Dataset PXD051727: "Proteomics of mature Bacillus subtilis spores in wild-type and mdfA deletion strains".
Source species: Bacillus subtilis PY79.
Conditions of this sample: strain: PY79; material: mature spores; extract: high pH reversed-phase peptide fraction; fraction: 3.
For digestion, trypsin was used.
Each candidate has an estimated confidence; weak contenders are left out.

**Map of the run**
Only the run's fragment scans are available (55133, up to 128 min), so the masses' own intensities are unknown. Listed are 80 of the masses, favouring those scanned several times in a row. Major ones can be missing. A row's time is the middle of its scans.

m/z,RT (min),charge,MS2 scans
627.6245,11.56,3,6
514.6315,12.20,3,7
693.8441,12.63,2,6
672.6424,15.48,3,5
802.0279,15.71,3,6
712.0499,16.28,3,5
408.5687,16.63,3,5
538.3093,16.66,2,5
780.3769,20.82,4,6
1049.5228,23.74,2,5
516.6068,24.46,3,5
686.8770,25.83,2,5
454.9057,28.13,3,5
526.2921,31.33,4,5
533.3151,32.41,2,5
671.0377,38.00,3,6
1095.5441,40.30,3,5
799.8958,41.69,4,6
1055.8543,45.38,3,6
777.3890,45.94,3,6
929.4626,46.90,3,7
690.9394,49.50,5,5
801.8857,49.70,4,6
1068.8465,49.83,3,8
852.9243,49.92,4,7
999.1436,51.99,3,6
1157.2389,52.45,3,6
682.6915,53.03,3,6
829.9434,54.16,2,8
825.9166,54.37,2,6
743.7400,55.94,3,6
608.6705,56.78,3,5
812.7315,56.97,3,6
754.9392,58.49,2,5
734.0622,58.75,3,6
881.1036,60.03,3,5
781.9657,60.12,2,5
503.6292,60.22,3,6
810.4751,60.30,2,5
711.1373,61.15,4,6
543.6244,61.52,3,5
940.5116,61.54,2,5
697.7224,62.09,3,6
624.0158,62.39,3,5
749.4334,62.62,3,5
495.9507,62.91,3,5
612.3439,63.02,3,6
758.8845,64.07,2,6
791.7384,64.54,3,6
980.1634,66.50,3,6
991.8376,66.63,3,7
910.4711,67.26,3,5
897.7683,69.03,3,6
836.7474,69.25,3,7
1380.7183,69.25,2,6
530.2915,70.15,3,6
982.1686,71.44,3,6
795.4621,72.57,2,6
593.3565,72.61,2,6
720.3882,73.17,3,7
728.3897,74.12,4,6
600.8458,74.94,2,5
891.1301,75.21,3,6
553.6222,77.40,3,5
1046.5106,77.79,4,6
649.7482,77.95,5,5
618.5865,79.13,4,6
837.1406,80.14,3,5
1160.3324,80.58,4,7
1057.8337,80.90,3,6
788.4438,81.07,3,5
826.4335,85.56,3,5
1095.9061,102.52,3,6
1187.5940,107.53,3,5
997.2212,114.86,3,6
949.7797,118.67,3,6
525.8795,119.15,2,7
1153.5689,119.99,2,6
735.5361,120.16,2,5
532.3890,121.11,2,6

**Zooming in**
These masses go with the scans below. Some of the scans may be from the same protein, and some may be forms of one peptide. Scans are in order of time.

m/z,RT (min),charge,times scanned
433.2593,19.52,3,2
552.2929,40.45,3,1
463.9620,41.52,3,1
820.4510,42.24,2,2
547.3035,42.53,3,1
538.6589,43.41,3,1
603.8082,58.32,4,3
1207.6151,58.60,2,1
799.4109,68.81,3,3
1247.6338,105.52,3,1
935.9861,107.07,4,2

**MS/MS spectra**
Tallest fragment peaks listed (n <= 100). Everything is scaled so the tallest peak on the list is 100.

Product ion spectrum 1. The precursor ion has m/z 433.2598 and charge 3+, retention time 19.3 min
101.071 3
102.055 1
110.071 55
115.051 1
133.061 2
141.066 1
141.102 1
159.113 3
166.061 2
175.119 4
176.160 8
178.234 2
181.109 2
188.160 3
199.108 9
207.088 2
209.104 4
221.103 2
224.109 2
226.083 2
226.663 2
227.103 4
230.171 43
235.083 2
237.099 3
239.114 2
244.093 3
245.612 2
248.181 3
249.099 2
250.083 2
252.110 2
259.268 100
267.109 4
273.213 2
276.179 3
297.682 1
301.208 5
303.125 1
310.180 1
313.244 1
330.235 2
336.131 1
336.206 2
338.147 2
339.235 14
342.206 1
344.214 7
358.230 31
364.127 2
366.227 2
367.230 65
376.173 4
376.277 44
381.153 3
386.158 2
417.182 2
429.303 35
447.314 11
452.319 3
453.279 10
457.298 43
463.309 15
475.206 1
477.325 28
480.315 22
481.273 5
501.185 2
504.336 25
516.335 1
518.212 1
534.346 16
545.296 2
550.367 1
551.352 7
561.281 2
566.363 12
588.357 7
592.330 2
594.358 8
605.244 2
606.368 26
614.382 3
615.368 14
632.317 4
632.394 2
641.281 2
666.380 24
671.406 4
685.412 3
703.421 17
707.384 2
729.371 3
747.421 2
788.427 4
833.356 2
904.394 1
Match: (tmt)-HLADQGAK(tmt), confident, 99%
Protein: Phosphoglycerate kinase (pgk, P40924)
Fragment assignments: 101.07 (Q immonium) | 110.07 (H immonium) | 230.17 (whole tag) | 276.18 (b3^2+) | 339.24 (a1) | 367.23 (b1) | 376.28 (y1) | 429.30 (y2-18) | 447.31 (y2) | 452.32 (a2) | 480.32 (b2) | 504.34 (y3) | 551.35 (b3) | 614.38 (y4-18) | 615.37 (y4-17) | 632.39 (y4) | 666.38 (b4) | 747.42 (y5)

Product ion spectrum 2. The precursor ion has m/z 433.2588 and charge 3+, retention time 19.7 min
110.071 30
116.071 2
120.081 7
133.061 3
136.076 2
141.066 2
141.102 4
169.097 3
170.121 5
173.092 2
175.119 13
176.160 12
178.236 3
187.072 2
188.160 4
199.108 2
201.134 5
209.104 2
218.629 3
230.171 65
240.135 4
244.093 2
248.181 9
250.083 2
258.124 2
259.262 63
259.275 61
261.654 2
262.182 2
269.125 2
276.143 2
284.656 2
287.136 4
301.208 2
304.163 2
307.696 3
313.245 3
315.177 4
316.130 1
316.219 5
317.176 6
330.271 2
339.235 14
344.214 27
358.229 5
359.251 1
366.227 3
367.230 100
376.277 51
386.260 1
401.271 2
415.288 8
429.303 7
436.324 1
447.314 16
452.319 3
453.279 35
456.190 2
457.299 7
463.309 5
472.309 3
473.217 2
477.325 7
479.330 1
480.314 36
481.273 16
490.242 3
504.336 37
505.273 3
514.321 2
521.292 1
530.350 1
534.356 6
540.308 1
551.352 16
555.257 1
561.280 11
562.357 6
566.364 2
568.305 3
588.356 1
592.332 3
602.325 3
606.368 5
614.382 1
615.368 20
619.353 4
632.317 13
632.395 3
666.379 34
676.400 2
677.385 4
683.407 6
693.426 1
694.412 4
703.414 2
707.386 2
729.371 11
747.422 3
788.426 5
The same precursor as scan 1 and at about the same time. The peaks in common include scan 1's b2, b3, b4, y1, y2, y3, y4 and y5.
Match: (tmt)-HLADQGAK(tmt), confident, 99%
Protein: Phosphoglycerate kinase (pgk, P40924)
Fragment assignments: 110.07 (H immonium) | 230.17 (whole tag) | 339.24 (a1) | 359.25 (y1-17) | 367.23 (b1) | 376.28 (y1) | 429.30 (y2-18) | 447.31 (y2) | 452.32 (a2) | 480.31 (b2) | 504.34 (y3) | 551.35 (b3) | 614.38 (y4-18) | 615.37 (y4-17) | 632.40 (y4) | 666.38 (b4) | 747.42 (y5)
Probably co-isolated: (tmt)-NHSPAAWER (3+), giving 175.12 (y1) | 304.16 (y2) | 481.27 (b2) | 490.24 (y3) | 561.28 (y4) | 568.31 (b3) | 632.32 (y5) | 729.37 (y6)

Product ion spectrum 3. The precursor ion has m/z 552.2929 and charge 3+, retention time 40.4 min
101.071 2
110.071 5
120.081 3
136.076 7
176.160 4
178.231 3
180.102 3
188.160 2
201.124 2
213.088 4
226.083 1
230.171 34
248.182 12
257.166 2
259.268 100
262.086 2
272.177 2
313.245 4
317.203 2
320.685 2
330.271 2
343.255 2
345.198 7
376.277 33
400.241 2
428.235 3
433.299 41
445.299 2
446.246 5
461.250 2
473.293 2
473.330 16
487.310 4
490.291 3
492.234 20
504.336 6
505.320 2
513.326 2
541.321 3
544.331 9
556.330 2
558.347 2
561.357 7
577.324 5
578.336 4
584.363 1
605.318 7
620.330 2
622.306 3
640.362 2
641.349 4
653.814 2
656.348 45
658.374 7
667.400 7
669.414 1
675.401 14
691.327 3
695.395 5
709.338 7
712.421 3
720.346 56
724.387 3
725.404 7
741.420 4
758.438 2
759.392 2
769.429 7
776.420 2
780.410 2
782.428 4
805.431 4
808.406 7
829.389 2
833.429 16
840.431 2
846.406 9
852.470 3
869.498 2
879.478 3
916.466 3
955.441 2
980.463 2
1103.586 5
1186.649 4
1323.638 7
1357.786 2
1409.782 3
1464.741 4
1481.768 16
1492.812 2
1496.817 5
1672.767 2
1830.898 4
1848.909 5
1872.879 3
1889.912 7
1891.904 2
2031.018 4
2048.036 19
Match: (tmt)-DM(ox)LDIM(ox)NQGK(tmt), probable, 90%
Protein: YhfM-like domain-containing protein (B4122_0533, A0AAP1E848)
Fragment assignments: 101.07 (Q immonium) | 230.17 (whole tag) | 317.20 (a1) | 345.20 (b1) | 376.28 (y1) | 428.24 (b2-64) | 433.30 (y2) | 492.23 (b2) | 541.32 (b3-64) | 544.33 (y3-17) | 561.36 (y3) | 577.32 (a3) | 605.32 (b3) | 656.35 (b4-64) | 658.37 (y4-17) | 675.40 (y4) | 720.35 (b4) | 758.44 (y5-64) | 769.43 (b5-64) | 805.43 (a5) | 833.43 (b5) | 916.47 (b6-64) | 980.46 (b6)

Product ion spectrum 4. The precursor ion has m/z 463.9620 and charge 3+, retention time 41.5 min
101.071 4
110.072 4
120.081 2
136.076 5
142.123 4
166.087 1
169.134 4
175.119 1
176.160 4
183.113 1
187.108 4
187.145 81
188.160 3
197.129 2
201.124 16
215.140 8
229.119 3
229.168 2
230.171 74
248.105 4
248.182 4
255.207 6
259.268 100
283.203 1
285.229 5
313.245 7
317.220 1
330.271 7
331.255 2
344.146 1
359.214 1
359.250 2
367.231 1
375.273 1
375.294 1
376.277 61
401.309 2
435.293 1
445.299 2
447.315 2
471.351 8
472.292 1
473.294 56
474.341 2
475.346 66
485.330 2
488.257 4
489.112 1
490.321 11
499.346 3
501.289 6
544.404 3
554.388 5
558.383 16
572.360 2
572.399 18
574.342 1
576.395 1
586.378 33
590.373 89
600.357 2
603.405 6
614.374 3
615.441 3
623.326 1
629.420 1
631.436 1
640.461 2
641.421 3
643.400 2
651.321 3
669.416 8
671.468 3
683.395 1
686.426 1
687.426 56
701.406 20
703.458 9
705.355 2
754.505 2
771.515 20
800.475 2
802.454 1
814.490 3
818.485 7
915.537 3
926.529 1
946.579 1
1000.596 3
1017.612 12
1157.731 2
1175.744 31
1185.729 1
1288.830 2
Match: TLK(tmt)DIDVK(tmt), confident, 99%
Protein: Phosphoglycerate kinase (pgk, P40924)
Fragment assignments: 187.15 (a2) | 197.13 (b2-18) | 201.12 (int(DI-28)) | 215.14 (b2) | 229.12 (int(DI)) | 230.17 (whole tag) | 344.15 (int(DID)) | 359.25 (y1-17) | 376.28 (y1) | 445.30 (int(K(tmt)D-28)) | 471.35 (int(LK(tmt))) | 473.29 (int(K(tmt)D)) | 475.35 (y2) | 544.40 (a3) | 554.39 (b3-18) | 572.36 (y3-18) | 572.40 (b3) | 586.38 (int(LK(tmt)D)) | 590.37 (y3) | 669.42 (b4-18) | 686.43 (y4-17) | 687.43 (b4) | 701.41 (int(K(tmt)DID)) | 703.46 (y4) | 800.48 (y5-18) | 818.49 (y5) | 915.54 (b6) | 1157.73 (y6-18) | 1175.74 (y6) | 1288.83 (y7)

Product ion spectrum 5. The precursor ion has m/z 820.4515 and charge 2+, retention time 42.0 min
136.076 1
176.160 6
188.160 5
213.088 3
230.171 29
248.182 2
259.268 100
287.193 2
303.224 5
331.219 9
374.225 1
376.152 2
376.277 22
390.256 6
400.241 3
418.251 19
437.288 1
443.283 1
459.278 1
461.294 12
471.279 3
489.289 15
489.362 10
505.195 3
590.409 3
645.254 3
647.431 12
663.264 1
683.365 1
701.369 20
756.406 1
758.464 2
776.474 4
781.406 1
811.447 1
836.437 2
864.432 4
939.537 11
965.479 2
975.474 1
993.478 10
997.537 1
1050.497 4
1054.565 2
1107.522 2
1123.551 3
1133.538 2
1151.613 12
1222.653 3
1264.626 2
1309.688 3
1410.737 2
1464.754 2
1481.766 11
Match: (tmt)-TSAPDYEGTIK(tmt), confident, 99%
Protein: YhfM-like domain-containing protein (B4122_0533, A0AAP1E848)
Fragment assignments: 136.08 (Y immonium) | 213.09 (int(PD)) | 230.17 (whole tag) | 303.22 (a1) | 331.22 (b1) | 376.15 (int(PDY)) | 376.28 (y1) | 390.26 (a2) | 400.24 (b2-18) | 418.25 (b2) | 461.29 (a3) | 471.28 (b3-18) | 489.29 (b3) | 489.36 (y2) | 505.20 (int(PDYE)) | 590.41 (y3) | 647.43 (y4) | 663.26 (int(PDYEGT)) | 683.37 (b5-18) | 701.37 (b5) | 758.46 (y5-18) | 776.47 (y5) | 811.45 (precursor-18^2+) | 836.44 (a6) | 864.43 (b6) | 939.54 (y6) | 965.48 (a7) | 975.47 (b7-18) | 993.48 (b7) | 1050.50 (b8) | 1054.57 (y7) | 1133.54 (b9-18) | 1151.61 (y8) | 1222.65 (y9) | 1264.63 (b10) | 1309.69 (y10)

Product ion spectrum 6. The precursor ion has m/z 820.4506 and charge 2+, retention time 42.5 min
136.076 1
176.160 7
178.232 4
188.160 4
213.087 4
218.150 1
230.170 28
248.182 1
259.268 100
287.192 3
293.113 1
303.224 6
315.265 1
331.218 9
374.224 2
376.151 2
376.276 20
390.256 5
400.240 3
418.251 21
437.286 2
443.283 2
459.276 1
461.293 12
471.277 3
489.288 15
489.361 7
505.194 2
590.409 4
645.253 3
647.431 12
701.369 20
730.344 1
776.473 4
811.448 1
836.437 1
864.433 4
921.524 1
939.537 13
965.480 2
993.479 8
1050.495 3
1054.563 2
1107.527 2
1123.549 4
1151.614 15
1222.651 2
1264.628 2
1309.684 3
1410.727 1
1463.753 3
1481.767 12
Same precursor as scan 5. Recurring here: scan 5's y3, y4, y5, y6, y7, y8, y9 and y10.
Match: (tmt)-TSAPDYEGTIK(tmt), confident, 99%
Protein: YhfM-like domain-containing protein (B4122_0533, A0AAP1E848)
Fragment assignments: 136.08 (Y immonium) | 213.09 (int(PD)) | 230.17 (whole tag) | 293.11 (int(YE)) | 303.22 (a1) | 331.22 (b1) | 376.15 (int(PDY)) | 376.28 (y1) | 390.26 (a2) | 400.24 (b2-18) | 418.25 (b2) | 461.29 (a3) | 471.28 (b3-18) | 489.29 (b3) | 489.36 (y2) | 505.19 (int(PDYE)) | 590.41 (y3) | 647.43 (y4) | 701.37 (b5) | 776.47 (y5) | 811.45 (precursor-18^2+) | 836.44 (a6) | 864.43 (b6) | 921.52 (y6-18) | 939.54 (y6) | 965.48 (a7) | 993.48 (b7) | 1050.50 (b8) | 1054.56 (y7) | 1151.61 (y8) | 1222.65 (y9) | 1264.63 (b10) | 1309.68 (y10)

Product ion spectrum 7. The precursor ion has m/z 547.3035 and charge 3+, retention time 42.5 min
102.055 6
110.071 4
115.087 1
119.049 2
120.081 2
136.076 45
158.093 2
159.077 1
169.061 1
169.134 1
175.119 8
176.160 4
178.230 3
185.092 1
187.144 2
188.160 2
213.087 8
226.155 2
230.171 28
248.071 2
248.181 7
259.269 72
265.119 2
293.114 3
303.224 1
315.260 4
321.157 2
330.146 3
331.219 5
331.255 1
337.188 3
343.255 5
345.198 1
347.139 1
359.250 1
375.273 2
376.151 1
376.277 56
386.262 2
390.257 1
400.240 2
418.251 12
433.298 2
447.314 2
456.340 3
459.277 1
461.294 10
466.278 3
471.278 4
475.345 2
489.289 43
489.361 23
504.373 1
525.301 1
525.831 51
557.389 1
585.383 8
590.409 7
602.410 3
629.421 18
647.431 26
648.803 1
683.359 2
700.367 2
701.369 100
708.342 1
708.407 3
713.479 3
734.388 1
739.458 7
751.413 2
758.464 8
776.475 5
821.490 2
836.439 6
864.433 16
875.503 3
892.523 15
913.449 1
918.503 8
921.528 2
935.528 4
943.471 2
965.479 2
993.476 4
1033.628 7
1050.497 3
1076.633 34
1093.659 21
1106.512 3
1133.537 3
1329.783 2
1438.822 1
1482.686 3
The same neutral mass as scan 5, at another charge. Shared peaks include scan 5's b6, b7, b8, y1, y2, y3, y4 and y5.
Match: (tmt)-TSAPDYEGTIK(tmt), confident, 99%
Protein: YhfM-like domain-containing protein (B4122_0533, A0AAP1E848)
Fragment assignments: 102.06 (E immonium) | 136.08 (Y immonium) | 159.08 (int(SA)) | 185.09 (int(PD-28)) | 213.09 (int(PD)) | 230.17 (whole tag) | 265.12 (int(YE-28)) | 293.11 (int(YE)) | 303.22 (a1) | 331.22 (b1) | 359.25 (y1-17) | 376.15 (int(PDY)) | 376.28 (y1) | 390.26 (a2) | 400.24 (b2-18) | 418.25 (b2) | 461.29 (a3) | 471.28 (b3-18) | 489.29 (b3) | 489.36 (y2) | 590.41 (y3) | 629.42 (y4-18) | 647.43 (y4) | 683.36 (b5-18) | 701.37 (b5) | 758.46 (y5-18) | 776.48 (y5) | 836.44 (a6) | 864.43 (b6) | 921.53 (y6-18) | 965.48 (a7) | 993.48 (b7) | 1050.50 (b8) | 1133.54 (b9-18)

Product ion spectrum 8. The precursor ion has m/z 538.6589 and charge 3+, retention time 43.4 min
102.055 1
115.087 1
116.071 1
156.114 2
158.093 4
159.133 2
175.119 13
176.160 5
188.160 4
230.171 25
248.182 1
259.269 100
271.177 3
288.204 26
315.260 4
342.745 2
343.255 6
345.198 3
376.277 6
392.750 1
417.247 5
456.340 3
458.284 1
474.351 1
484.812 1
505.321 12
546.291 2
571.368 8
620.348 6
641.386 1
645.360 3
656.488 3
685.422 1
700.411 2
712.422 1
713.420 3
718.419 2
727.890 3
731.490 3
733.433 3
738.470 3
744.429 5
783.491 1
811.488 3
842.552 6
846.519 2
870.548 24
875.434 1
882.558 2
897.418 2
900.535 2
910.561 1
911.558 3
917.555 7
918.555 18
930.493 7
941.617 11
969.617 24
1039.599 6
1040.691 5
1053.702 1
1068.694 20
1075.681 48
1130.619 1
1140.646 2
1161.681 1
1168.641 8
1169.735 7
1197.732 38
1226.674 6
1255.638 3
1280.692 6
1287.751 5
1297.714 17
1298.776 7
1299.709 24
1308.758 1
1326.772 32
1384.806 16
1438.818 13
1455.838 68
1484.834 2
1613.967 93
Match: (tmt)-PK(tmt)GEVVEELR, confident, 99%
Protein: Phosphoglycerate kinase (pgk, P40924)
Fragment assignments: 102.06 (E immonium) | 158.09 (y1-17) | 175.12 (y1) | 230.17 (whole tag) | 271.18 (y2-17) | 288.20 (y2) | 342.75 (b2^2+) | 417.25 (y3) | 546.29 (y4) | 645.36 (y5) | 656.49 (a2) | 744.43 (y6) | 842.55 (a4) | 870.55 (b4) | 930.49 (y8) | 941.62 (a5) | 969.62 (b5) | 1040.69 (a6) | 1068.69 (b6) | 1169.74 (a7) | 1197.73 (b7) | 1287.75 (y9) | 1298.78 (a8) | 1308.76 (b8-18) | 1326.77 (b8) | 1613.97 (precursor)

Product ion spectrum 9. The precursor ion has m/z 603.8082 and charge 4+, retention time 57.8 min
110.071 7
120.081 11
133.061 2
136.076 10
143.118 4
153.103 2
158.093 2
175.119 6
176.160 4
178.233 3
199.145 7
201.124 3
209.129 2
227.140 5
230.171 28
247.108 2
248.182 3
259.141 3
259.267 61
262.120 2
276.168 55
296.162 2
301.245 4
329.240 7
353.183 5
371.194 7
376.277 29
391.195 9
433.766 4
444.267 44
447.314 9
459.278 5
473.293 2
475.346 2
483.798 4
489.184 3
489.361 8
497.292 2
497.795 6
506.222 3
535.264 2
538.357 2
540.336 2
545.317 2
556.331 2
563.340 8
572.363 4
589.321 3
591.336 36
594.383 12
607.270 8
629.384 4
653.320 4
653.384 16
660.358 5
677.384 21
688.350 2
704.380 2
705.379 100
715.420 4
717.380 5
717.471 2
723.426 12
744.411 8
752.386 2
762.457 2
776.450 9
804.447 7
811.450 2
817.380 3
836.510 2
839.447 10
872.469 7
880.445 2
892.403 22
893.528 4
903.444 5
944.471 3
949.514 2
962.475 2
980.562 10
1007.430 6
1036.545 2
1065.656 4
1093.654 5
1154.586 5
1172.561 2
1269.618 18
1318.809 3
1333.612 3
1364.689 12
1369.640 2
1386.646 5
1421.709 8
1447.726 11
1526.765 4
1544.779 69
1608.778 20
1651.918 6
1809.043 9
Match: (tmt)-VDFNVPM(ox)K(tmt)DGEVTDDTR, confident, 99%
Protein: Phosphoglycerate kinase (pgk, P40924)
Fragment assignments: 120.08 (F immonium) | 158.09 (y1-17) | 175.12 (y1) | 230.17 (whole tag) | 259.14 (y2-17) | 276.17 (y2) | 301.25 (a1) | 329.24 (b1) | 391.20 (y3) | 444.27 (b2) | 506.22 (y4) | 563.34 (a3) | 591.34 (b3) | 607.27 (y5) | 677.38 (a4) | 688.35 (b4-17) | 705.38 (b4) | 717.38 (int(PM(ox)K(tmt)D)) | 776.45 (a5) | 804.45 (b5) | 892.40 (y8) | 903.44 (int(PM(ox)K(tmt)DGE)) | 1007.43 (y9) | 1364.69 (y10) | 1447.73 (y11-64) | 1544.78 (y12-64) | 1608.78 (y12)

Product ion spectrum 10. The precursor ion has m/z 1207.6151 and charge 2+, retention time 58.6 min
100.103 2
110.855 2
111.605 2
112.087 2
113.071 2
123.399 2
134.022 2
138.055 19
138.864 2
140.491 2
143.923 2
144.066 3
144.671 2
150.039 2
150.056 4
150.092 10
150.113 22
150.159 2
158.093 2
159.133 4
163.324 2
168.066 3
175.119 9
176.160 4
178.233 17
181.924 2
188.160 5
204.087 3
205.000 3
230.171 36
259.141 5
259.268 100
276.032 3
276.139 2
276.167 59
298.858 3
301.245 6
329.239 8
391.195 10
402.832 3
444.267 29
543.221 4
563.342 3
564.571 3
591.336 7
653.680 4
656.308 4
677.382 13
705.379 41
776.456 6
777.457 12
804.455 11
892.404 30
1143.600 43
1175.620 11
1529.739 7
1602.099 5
Match: (tmt)-VDFNVPM(ox)K(tmt)DGEVTDDTR picked at isotope +2, confident, 99%
Protein: Phosphoglycerate kinase (pgk, P40924)
Fragment assignments: 112.09 (R-17 immonium) | 158.09 (y1-17) | 175.12 (y1) | 230.17 (whole tag) | 259.14 (y2-17) | 276.17 (y2) | 301.25 (a1) | 329.24 (b1) | 391.20 (y3) | 444.27 (b2) | 563.34 (a3) | 591.34 (b3) | 677.38 (a4) | 705.38 (b4) | 776.46 (a5) | 777.46 (a5 13C) | 804.46 (b5) | 892.40 (y8)

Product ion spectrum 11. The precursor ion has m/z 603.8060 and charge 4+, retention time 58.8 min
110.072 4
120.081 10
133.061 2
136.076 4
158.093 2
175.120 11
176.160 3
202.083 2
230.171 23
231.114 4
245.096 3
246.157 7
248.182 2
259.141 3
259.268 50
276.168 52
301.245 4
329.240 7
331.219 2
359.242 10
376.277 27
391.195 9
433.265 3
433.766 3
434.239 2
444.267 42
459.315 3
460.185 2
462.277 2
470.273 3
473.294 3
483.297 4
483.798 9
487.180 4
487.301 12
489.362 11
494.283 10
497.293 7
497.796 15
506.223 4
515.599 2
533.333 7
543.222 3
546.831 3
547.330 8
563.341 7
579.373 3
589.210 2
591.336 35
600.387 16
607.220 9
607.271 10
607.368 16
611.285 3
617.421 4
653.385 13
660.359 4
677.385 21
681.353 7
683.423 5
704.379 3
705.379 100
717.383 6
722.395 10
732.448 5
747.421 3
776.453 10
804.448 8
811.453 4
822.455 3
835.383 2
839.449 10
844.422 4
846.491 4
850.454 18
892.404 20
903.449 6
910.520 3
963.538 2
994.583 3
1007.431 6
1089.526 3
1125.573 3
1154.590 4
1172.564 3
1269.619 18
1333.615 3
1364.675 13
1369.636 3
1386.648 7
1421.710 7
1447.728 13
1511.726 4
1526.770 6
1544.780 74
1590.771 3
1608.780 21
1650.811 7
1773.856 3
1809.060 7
Same precursor as scan 9. Shared peaks include that scan's y1, y2, y3, y4, y5, y8, y9 and y12.
Match: (tmt)-VDFNVPM(ox)K(tmt)DGEVTDDTR, confident, 99%
Protein: Phosphoglycerate kinase (pgk, P40924)
Fragment assignments: 120.08 (F immonium) | 158.09 (y1-17) | 175.12 (y1) | 230.17 (whole tag) | 259.14 (y2-17) | 276.17 (y2) | 301.25 (a1) | 329.24 (b1) | 391.20 (y3) | 444.27 (b2) | 506.22 (y4) | 563.34 (a3) | 591.34 (b3) | 607.27 (y5) | 677.39 (a4) | 705.38 (b4) | 717.38 (int(PM(ox)K(tmt)D)) | 776.45 (a5) | 804.45 (b5) | 835.38 (y7) | 892.40 (y8) | 903.45 (int(PM(ox)K(tmt)DGE)) | 1007.43 (y9) | 1447.73 (y11-64) | 1511.73 (y11) | 1544.78 (y12-64) | 1590.77 (y12-18) | 1608.78 (y12)

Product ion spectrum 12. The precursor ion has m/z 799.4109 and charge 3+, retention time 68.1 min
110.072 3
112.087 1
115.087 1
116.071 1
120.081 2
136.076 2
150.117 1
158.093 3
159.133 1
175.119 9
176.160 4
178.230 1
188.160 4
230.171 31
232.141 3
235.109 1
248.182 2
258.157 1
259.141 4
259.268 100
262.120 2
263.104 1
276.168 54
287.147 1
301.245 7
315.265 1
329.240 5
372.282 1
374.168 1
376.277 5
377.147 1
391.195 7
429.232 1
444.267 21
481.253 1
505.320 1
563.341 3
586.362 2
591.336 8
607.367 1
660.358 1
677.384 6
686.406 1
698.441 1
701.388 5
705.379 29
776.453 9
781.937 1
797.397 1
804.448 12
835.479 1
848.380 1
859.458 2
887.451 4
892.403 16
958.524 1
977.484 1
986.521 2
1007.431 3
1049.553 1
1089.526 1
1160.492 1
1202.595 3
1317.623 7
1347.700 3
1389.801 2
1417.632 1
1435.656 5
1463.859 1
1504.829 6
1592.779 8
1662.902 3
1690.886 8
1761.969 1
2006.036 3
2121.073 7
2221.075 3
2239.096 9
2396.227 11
Compared with scan 11, this peptide measures about 15.98 Da lighter. Recurring here: that scan's b3, b4, b5, y1, y2, y3, y8 and y9. Moved by the same mass: scan 11's y12 to 1592.78.
Match: (tmt)-VDFNVPMK(tmt)DGEVTDDTR, confident, 99%
Protein: Phosphoglycerate kinase (pgk, P40924)
Fragment assignments: 112.09 (R-17 immonium) | 120.08 (F immonium) | 158.09 (y1-17) | 175.12 (y1) | 230.17 (whole tag) | 235.11 (int(DF-28)) | 258.16 (y2-18) | 259.14 (y2-17) | 262.12 (int(FN)) | 263.10 (int(DF)) | 276.17 (y2) | 301.25 (a1) | 329.24 (b1) | 374.17 (y3-17) | 377.15 (int(DFN)) | 391.20 (y3) | 444.27 (b2) | 563.34 (a3) | 586.36 (int(PMK(tmt))) | 591.34 (b3) | 677.38 (a4) | 701.39 (int(PMK(tmt)D)) | 705.38 (b4) | 776.45 (a5) | 804.45 (b5) | 887.45 (int(PMK(tmt)DGE)) | 892.40 (y8) | 1007.43 (y9) | 1389.80 (b8) | 1504.83 (b9) | 1592.78 (y12) | 1662.90 (a11) | 1690.89 (b11) | 2006.04 (b14) | 2121.07 (b15) | 2396.23 (precursor)

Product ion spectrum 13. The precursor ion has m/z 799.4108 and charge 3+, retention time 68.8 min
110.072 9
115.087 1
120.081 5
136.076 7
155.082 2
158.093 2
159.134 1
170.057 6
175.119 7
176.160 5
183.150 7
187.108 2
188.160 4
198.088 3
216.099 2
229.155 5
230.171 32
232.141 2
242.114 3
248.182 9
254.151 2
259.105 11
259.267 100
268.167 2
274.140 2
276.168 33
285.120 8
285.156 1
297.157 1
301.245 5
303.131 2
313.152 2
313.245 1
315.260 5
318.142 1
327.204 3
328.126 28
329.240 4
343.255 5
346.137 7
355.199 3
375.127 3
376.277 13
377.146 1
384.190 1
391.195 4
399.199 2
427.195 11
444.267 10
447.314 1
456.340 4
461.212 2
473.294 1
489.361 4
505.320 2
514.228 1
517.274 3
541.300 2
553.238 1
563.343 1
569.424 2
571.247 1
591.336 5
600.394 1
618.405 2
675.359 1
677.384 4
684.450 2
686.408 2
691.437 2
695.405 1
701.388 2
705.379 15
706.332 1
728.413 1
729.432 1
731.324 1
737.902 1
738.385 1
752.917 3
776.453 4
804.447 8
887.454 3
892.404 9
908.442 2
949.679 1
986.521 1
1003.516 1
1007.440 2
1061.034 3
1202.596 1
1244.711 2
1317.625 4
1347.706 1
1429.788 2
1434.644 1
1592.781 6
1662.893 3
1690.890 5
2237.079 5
Same precursor as scan 12. Shared peaks include scan 12's b4, b5, b11, y1, y2, y3, y8 and y12.
Match: (tmt)-VDFNVPMK(tmt)DGEVTDDTR, confident, 99%
Protein: Phosphoglycerate kinase (pgk, P40924)
Fragment assignments: 120.08 (F immonium) | 158.09 (y1-17) | 175.12 (y1) | 230.17 (whole tag) | 276.17 (y2) | 301.25 (a1) | 329.24 (b1) | 377.15 (int(DFN)) | 391.20 (y3) | 444.27 (b2) | 563.34 (a3) | 591.34 (b3) | 677.38 (a4) | 695.41 (b8^2+) | 701.39 (int(PMK(tmt)D)) | 705.38 (b4) | 706.33 (y6) | 752.92 (b9^2+) | 776.45 (a5) | 804.45 (b5) | 887.45 (int(PMK(tmt)DGE)) | 892.40 (y8) | 1003.52 (b14^2+) | 1061.03 (b15^2+) | 1592.78 (y12) | 1662.89 (a11) | 1690.89 (b11)

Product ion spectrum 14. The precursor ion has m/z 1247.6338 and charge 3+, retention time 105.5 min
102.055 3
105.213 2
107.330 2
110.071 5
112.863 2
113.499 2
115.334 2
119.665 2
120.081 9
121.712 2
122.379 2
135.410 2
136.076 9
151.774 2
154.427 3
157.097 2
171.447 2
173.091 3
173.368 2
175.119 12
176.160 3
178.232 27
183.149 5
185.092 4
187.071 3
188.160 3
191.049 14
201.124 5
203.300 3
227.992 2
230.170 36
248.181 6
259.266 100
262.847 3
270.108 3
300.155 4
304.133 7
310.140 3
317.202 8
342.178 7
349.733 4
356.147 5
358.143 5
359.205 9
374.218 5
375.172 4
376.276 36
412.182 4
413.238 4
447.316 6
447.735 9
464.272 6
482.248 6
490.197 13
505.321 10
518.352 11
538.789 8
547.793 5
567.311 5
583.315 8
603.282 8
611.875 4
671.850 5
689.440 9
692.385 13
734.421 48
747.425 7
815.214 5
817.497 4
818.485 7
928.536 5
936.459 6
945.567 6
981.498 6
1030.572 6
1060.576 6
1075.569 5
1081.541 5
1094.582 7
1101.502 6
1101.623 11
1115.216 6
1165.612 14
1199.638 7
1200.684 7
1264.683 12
Match: (tmt)-SIM(ox)GLM(ox)SLAVSTGTEVTLIAQGEDEQEALEK(tmt), probable, 90%
Protein: HPr-like protein Crh (crh, O06976)
Fragment assignments: 102.06 (E immonium) | 230.17 (whole tag) | 317.20 (b1) | 376.28 (y1) | 505.32 (y2) | 689.44 (y4) | 747.43 (b5) | 818.49 (y5) | 928.54 (y6-18) | 981.50 (b7) | 1075.57 (y7) | 1094.58 (b8) | 1101.62 (b9-64) | 1165.61 (b9) | 1200.68 (b10-64) | 1264.68 (b10)

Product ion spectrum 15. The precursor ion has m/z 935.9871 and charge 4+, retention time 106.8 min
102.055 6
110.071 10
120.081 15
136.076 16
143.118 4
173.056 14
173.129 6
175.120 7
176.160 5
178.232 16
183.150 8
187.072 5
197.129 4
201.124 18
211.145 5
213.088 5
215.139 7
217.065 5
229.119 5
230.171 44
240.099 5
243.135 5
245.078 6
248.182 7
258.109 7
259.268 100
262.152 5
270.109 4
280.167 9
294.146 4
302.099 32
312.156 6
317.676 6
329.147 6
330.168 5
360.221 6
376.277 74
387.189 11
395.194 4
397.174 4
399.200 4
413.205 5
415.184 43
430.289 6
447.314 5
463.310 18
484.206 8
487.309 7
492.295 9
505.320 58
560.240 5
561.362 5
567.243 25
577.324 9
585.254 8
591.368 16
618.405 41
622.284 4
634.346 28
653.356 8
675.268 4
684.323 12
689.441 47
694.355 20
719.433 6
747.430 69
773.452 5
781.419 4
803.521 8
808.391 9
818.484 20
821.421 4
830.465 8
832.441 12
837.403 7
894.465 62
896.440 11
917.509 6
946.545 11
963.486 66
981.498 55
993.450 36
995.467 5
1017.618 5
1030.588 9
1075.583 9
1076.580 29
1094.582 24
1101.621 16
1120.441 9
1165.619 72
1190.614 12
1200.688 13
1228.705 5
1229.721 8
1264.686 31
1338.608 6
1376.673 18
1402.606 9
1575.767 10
The same neutral mass as scan 14, in a different charge state. The peaks in common include that scan's b8, b9, b10, y1, y2, y4, y5 and y7.
Match: (tmt)-SIM(ox)GLM(ox)SLAVSTGTEVTLIAQGEDEQEALEK(tmt), confident, 99%
Protein: HPr-like protein Crh (crh, O06976)
Fragment assignments: 102.06 (E immonium) | 173.13 (int(SL-28)) | 187.07 (int(GE)) | 197.13 (int(TL-18)) | 201.12 (int(SL)) | 215.14 (int(TL)) | 229.12 (int(EV)) | 230.17 (whole tag) | 240.10 (int(EQ-18)) | 243.14 (int(LE)) | 245.08 (int(ED)) | 258.11 (int(EQ)) | 302.10 (int(GED)) | 312.16 (int(TEV-18)) | 329.15 (int(QEA)) | 330.17 (int(TEV)) | 376.28 (y1) | 387.19 (int(GTEV)) | 430.29 (b2) | 487.31 (y2-18) | 505.32 (y2) | 577.32 (b3) | 618.41 (y3) | 634.35 (b4) | 689.44 (y4) | 719.43 (a5) | 747.43 (b5) | 818.48 (y5) | 830.47 (b6-64) | 894.47 (b6) | 946.55 (y6) | 963.49 (b7-18) | 981.50 (b7) | 1030.59 (b8-64) | 1075.58 (y7) | 1076.58 (b8-18) | 1094.58 (b8) | 1101.62 (b9-64) | 1165.62 (b9) | 1190.61 (y8) | 1200.69 (b10-64) | 1264.69 (b10) | 1376.67 (y10) | 1575.77 (y12)

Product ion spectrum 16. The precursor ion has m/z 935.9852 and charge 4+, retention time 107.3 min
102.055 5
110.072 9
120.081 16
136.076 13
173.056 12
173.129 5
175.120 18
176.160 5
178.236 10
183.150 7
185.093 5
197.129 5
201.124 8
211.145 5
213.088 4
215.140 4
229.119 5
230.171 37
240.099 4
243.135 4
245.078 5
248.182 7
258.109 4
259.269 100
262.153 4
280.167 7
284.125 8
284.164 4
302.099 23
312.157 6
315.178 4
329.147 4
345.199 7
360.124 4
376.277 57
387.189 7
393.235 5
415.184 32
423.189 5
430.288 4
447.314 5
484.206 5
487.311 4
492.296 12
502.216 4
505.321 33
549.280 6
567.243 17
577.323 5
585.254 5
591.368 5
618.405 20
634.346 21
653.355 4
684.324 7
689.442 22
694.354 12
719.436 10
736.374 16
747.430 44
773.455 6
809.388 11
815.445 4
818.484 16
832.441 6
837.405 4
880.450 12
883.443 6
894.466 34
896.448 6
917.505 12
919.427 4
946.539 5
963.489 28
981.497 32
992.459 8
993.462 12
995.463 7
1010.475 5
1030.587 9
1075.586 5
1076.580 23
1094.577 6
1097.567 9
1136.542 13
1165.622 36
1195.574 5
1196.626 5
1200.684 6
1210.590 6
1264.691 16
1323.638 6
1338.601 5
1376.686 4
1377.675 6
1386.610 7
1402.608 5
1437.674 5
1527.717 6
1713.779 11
Same precursor as scan 15. The peaks in common include scan 15's y1, y2, y3, y4, y5, y6, y7 and y10.
Match: (tmt)-SIM(ox)GLM(ox)SLAVSTGTEVTLIAQGEDEQEALEK(tmt), confident, 99%
Protein: HPr-like protein Crh (crh, O06976)
Fragment assignments: 102.06 (E immonium) | 230.17 (whole tag) | 302.10 (int(GED)) | 329.15 (int(QEA)) | 376.28 (y1) | 387.19 (int(GTEV)) | 430.29 (b2) | 487.31 (y2-18) | 505.32 (y2) | 577.32 (b3) | 618.41 (y3) | 634.35 (b4) | 689.44 (y4) | 719.44 (a5) | 747.43 (b5) | 818.48 (y5) | 894.47 (b6) | 917.51 (b7-64) | 946.54 (y6) | 963.49 (b7-18) | 981.50 (b7) | 1030.59 (b8-64) | 1075.59 (y7) | 1076.58 (b8-18) | 1094.58 (b8) | 1165.62 (b9) | 1200.68 (b10-64) | 1264.69 (b10) | 1376.69 (y10)

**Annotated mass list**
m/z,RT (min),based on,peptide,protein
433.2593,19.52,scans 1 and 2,(tmt)-HLADQGAK(tmt),pgk
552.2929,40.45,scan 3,(tmt)-DM(ox)LDIM(ox)NQGK(tmt),YhfM-like domain-containing protein (A0AAP1E848)
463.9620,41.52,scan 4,TLK(tmt)DIDVK(tmt),pgk
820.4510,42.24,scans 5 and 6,(tmt)-TSAPDYEGTIK(tmt),YhfM-like domain-containing protein (A0AAP1E848)
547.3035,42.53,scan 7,(tmt)-TSAPDYEGTIK(tmt),YhfM-like domain-containing protein (A0AAP1E848)
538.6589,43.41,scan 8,(tmt)-PK(tmt)GEVVEELR,pgk
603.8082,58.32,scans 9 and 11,(tmt)-VDFNVPM(ox)K(tmt)DGEVTDDTR,pgk
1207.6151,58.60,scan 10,(tmt)-VDFNVPM(ox)K(tmt)DGEVTDDTR picked at isotope +2,pgk
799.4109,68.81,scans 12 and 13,(tmt)-VDFNVPMK(tmt)DGEVTDDTR,pgk
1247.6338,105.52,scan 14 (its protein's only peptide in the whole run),(tmt)-SIM(ox)GLM(ox)SLAVSTGTEVTLIAQGEDEQEALEK(tmt),crh (rests on one peptide)
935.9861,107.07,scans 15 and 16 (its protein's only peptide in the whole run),(tmt)-SIM(ox)GLM(ox)SLAVSTGTEVTLIAQGEDEQEALEK(tmt),crh (rests on one peptide)

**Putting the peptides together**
- Scans 1, 2, 4, 8, 9, 10, 11, 12 and 13: 4 peptides of Phosphoglycerate kinase (pgk, P40924). These scans cover residues 5-12, 20-36, 46-53 and 63-72 of its 394 residues.
- Scans 3, 5, 6 and 7: 2 peptides of YhfM-like domain-containing protein (B4122_0533, A0AAP1E848). These scans cover residues 63-72 and 79-89 of its 137 residues.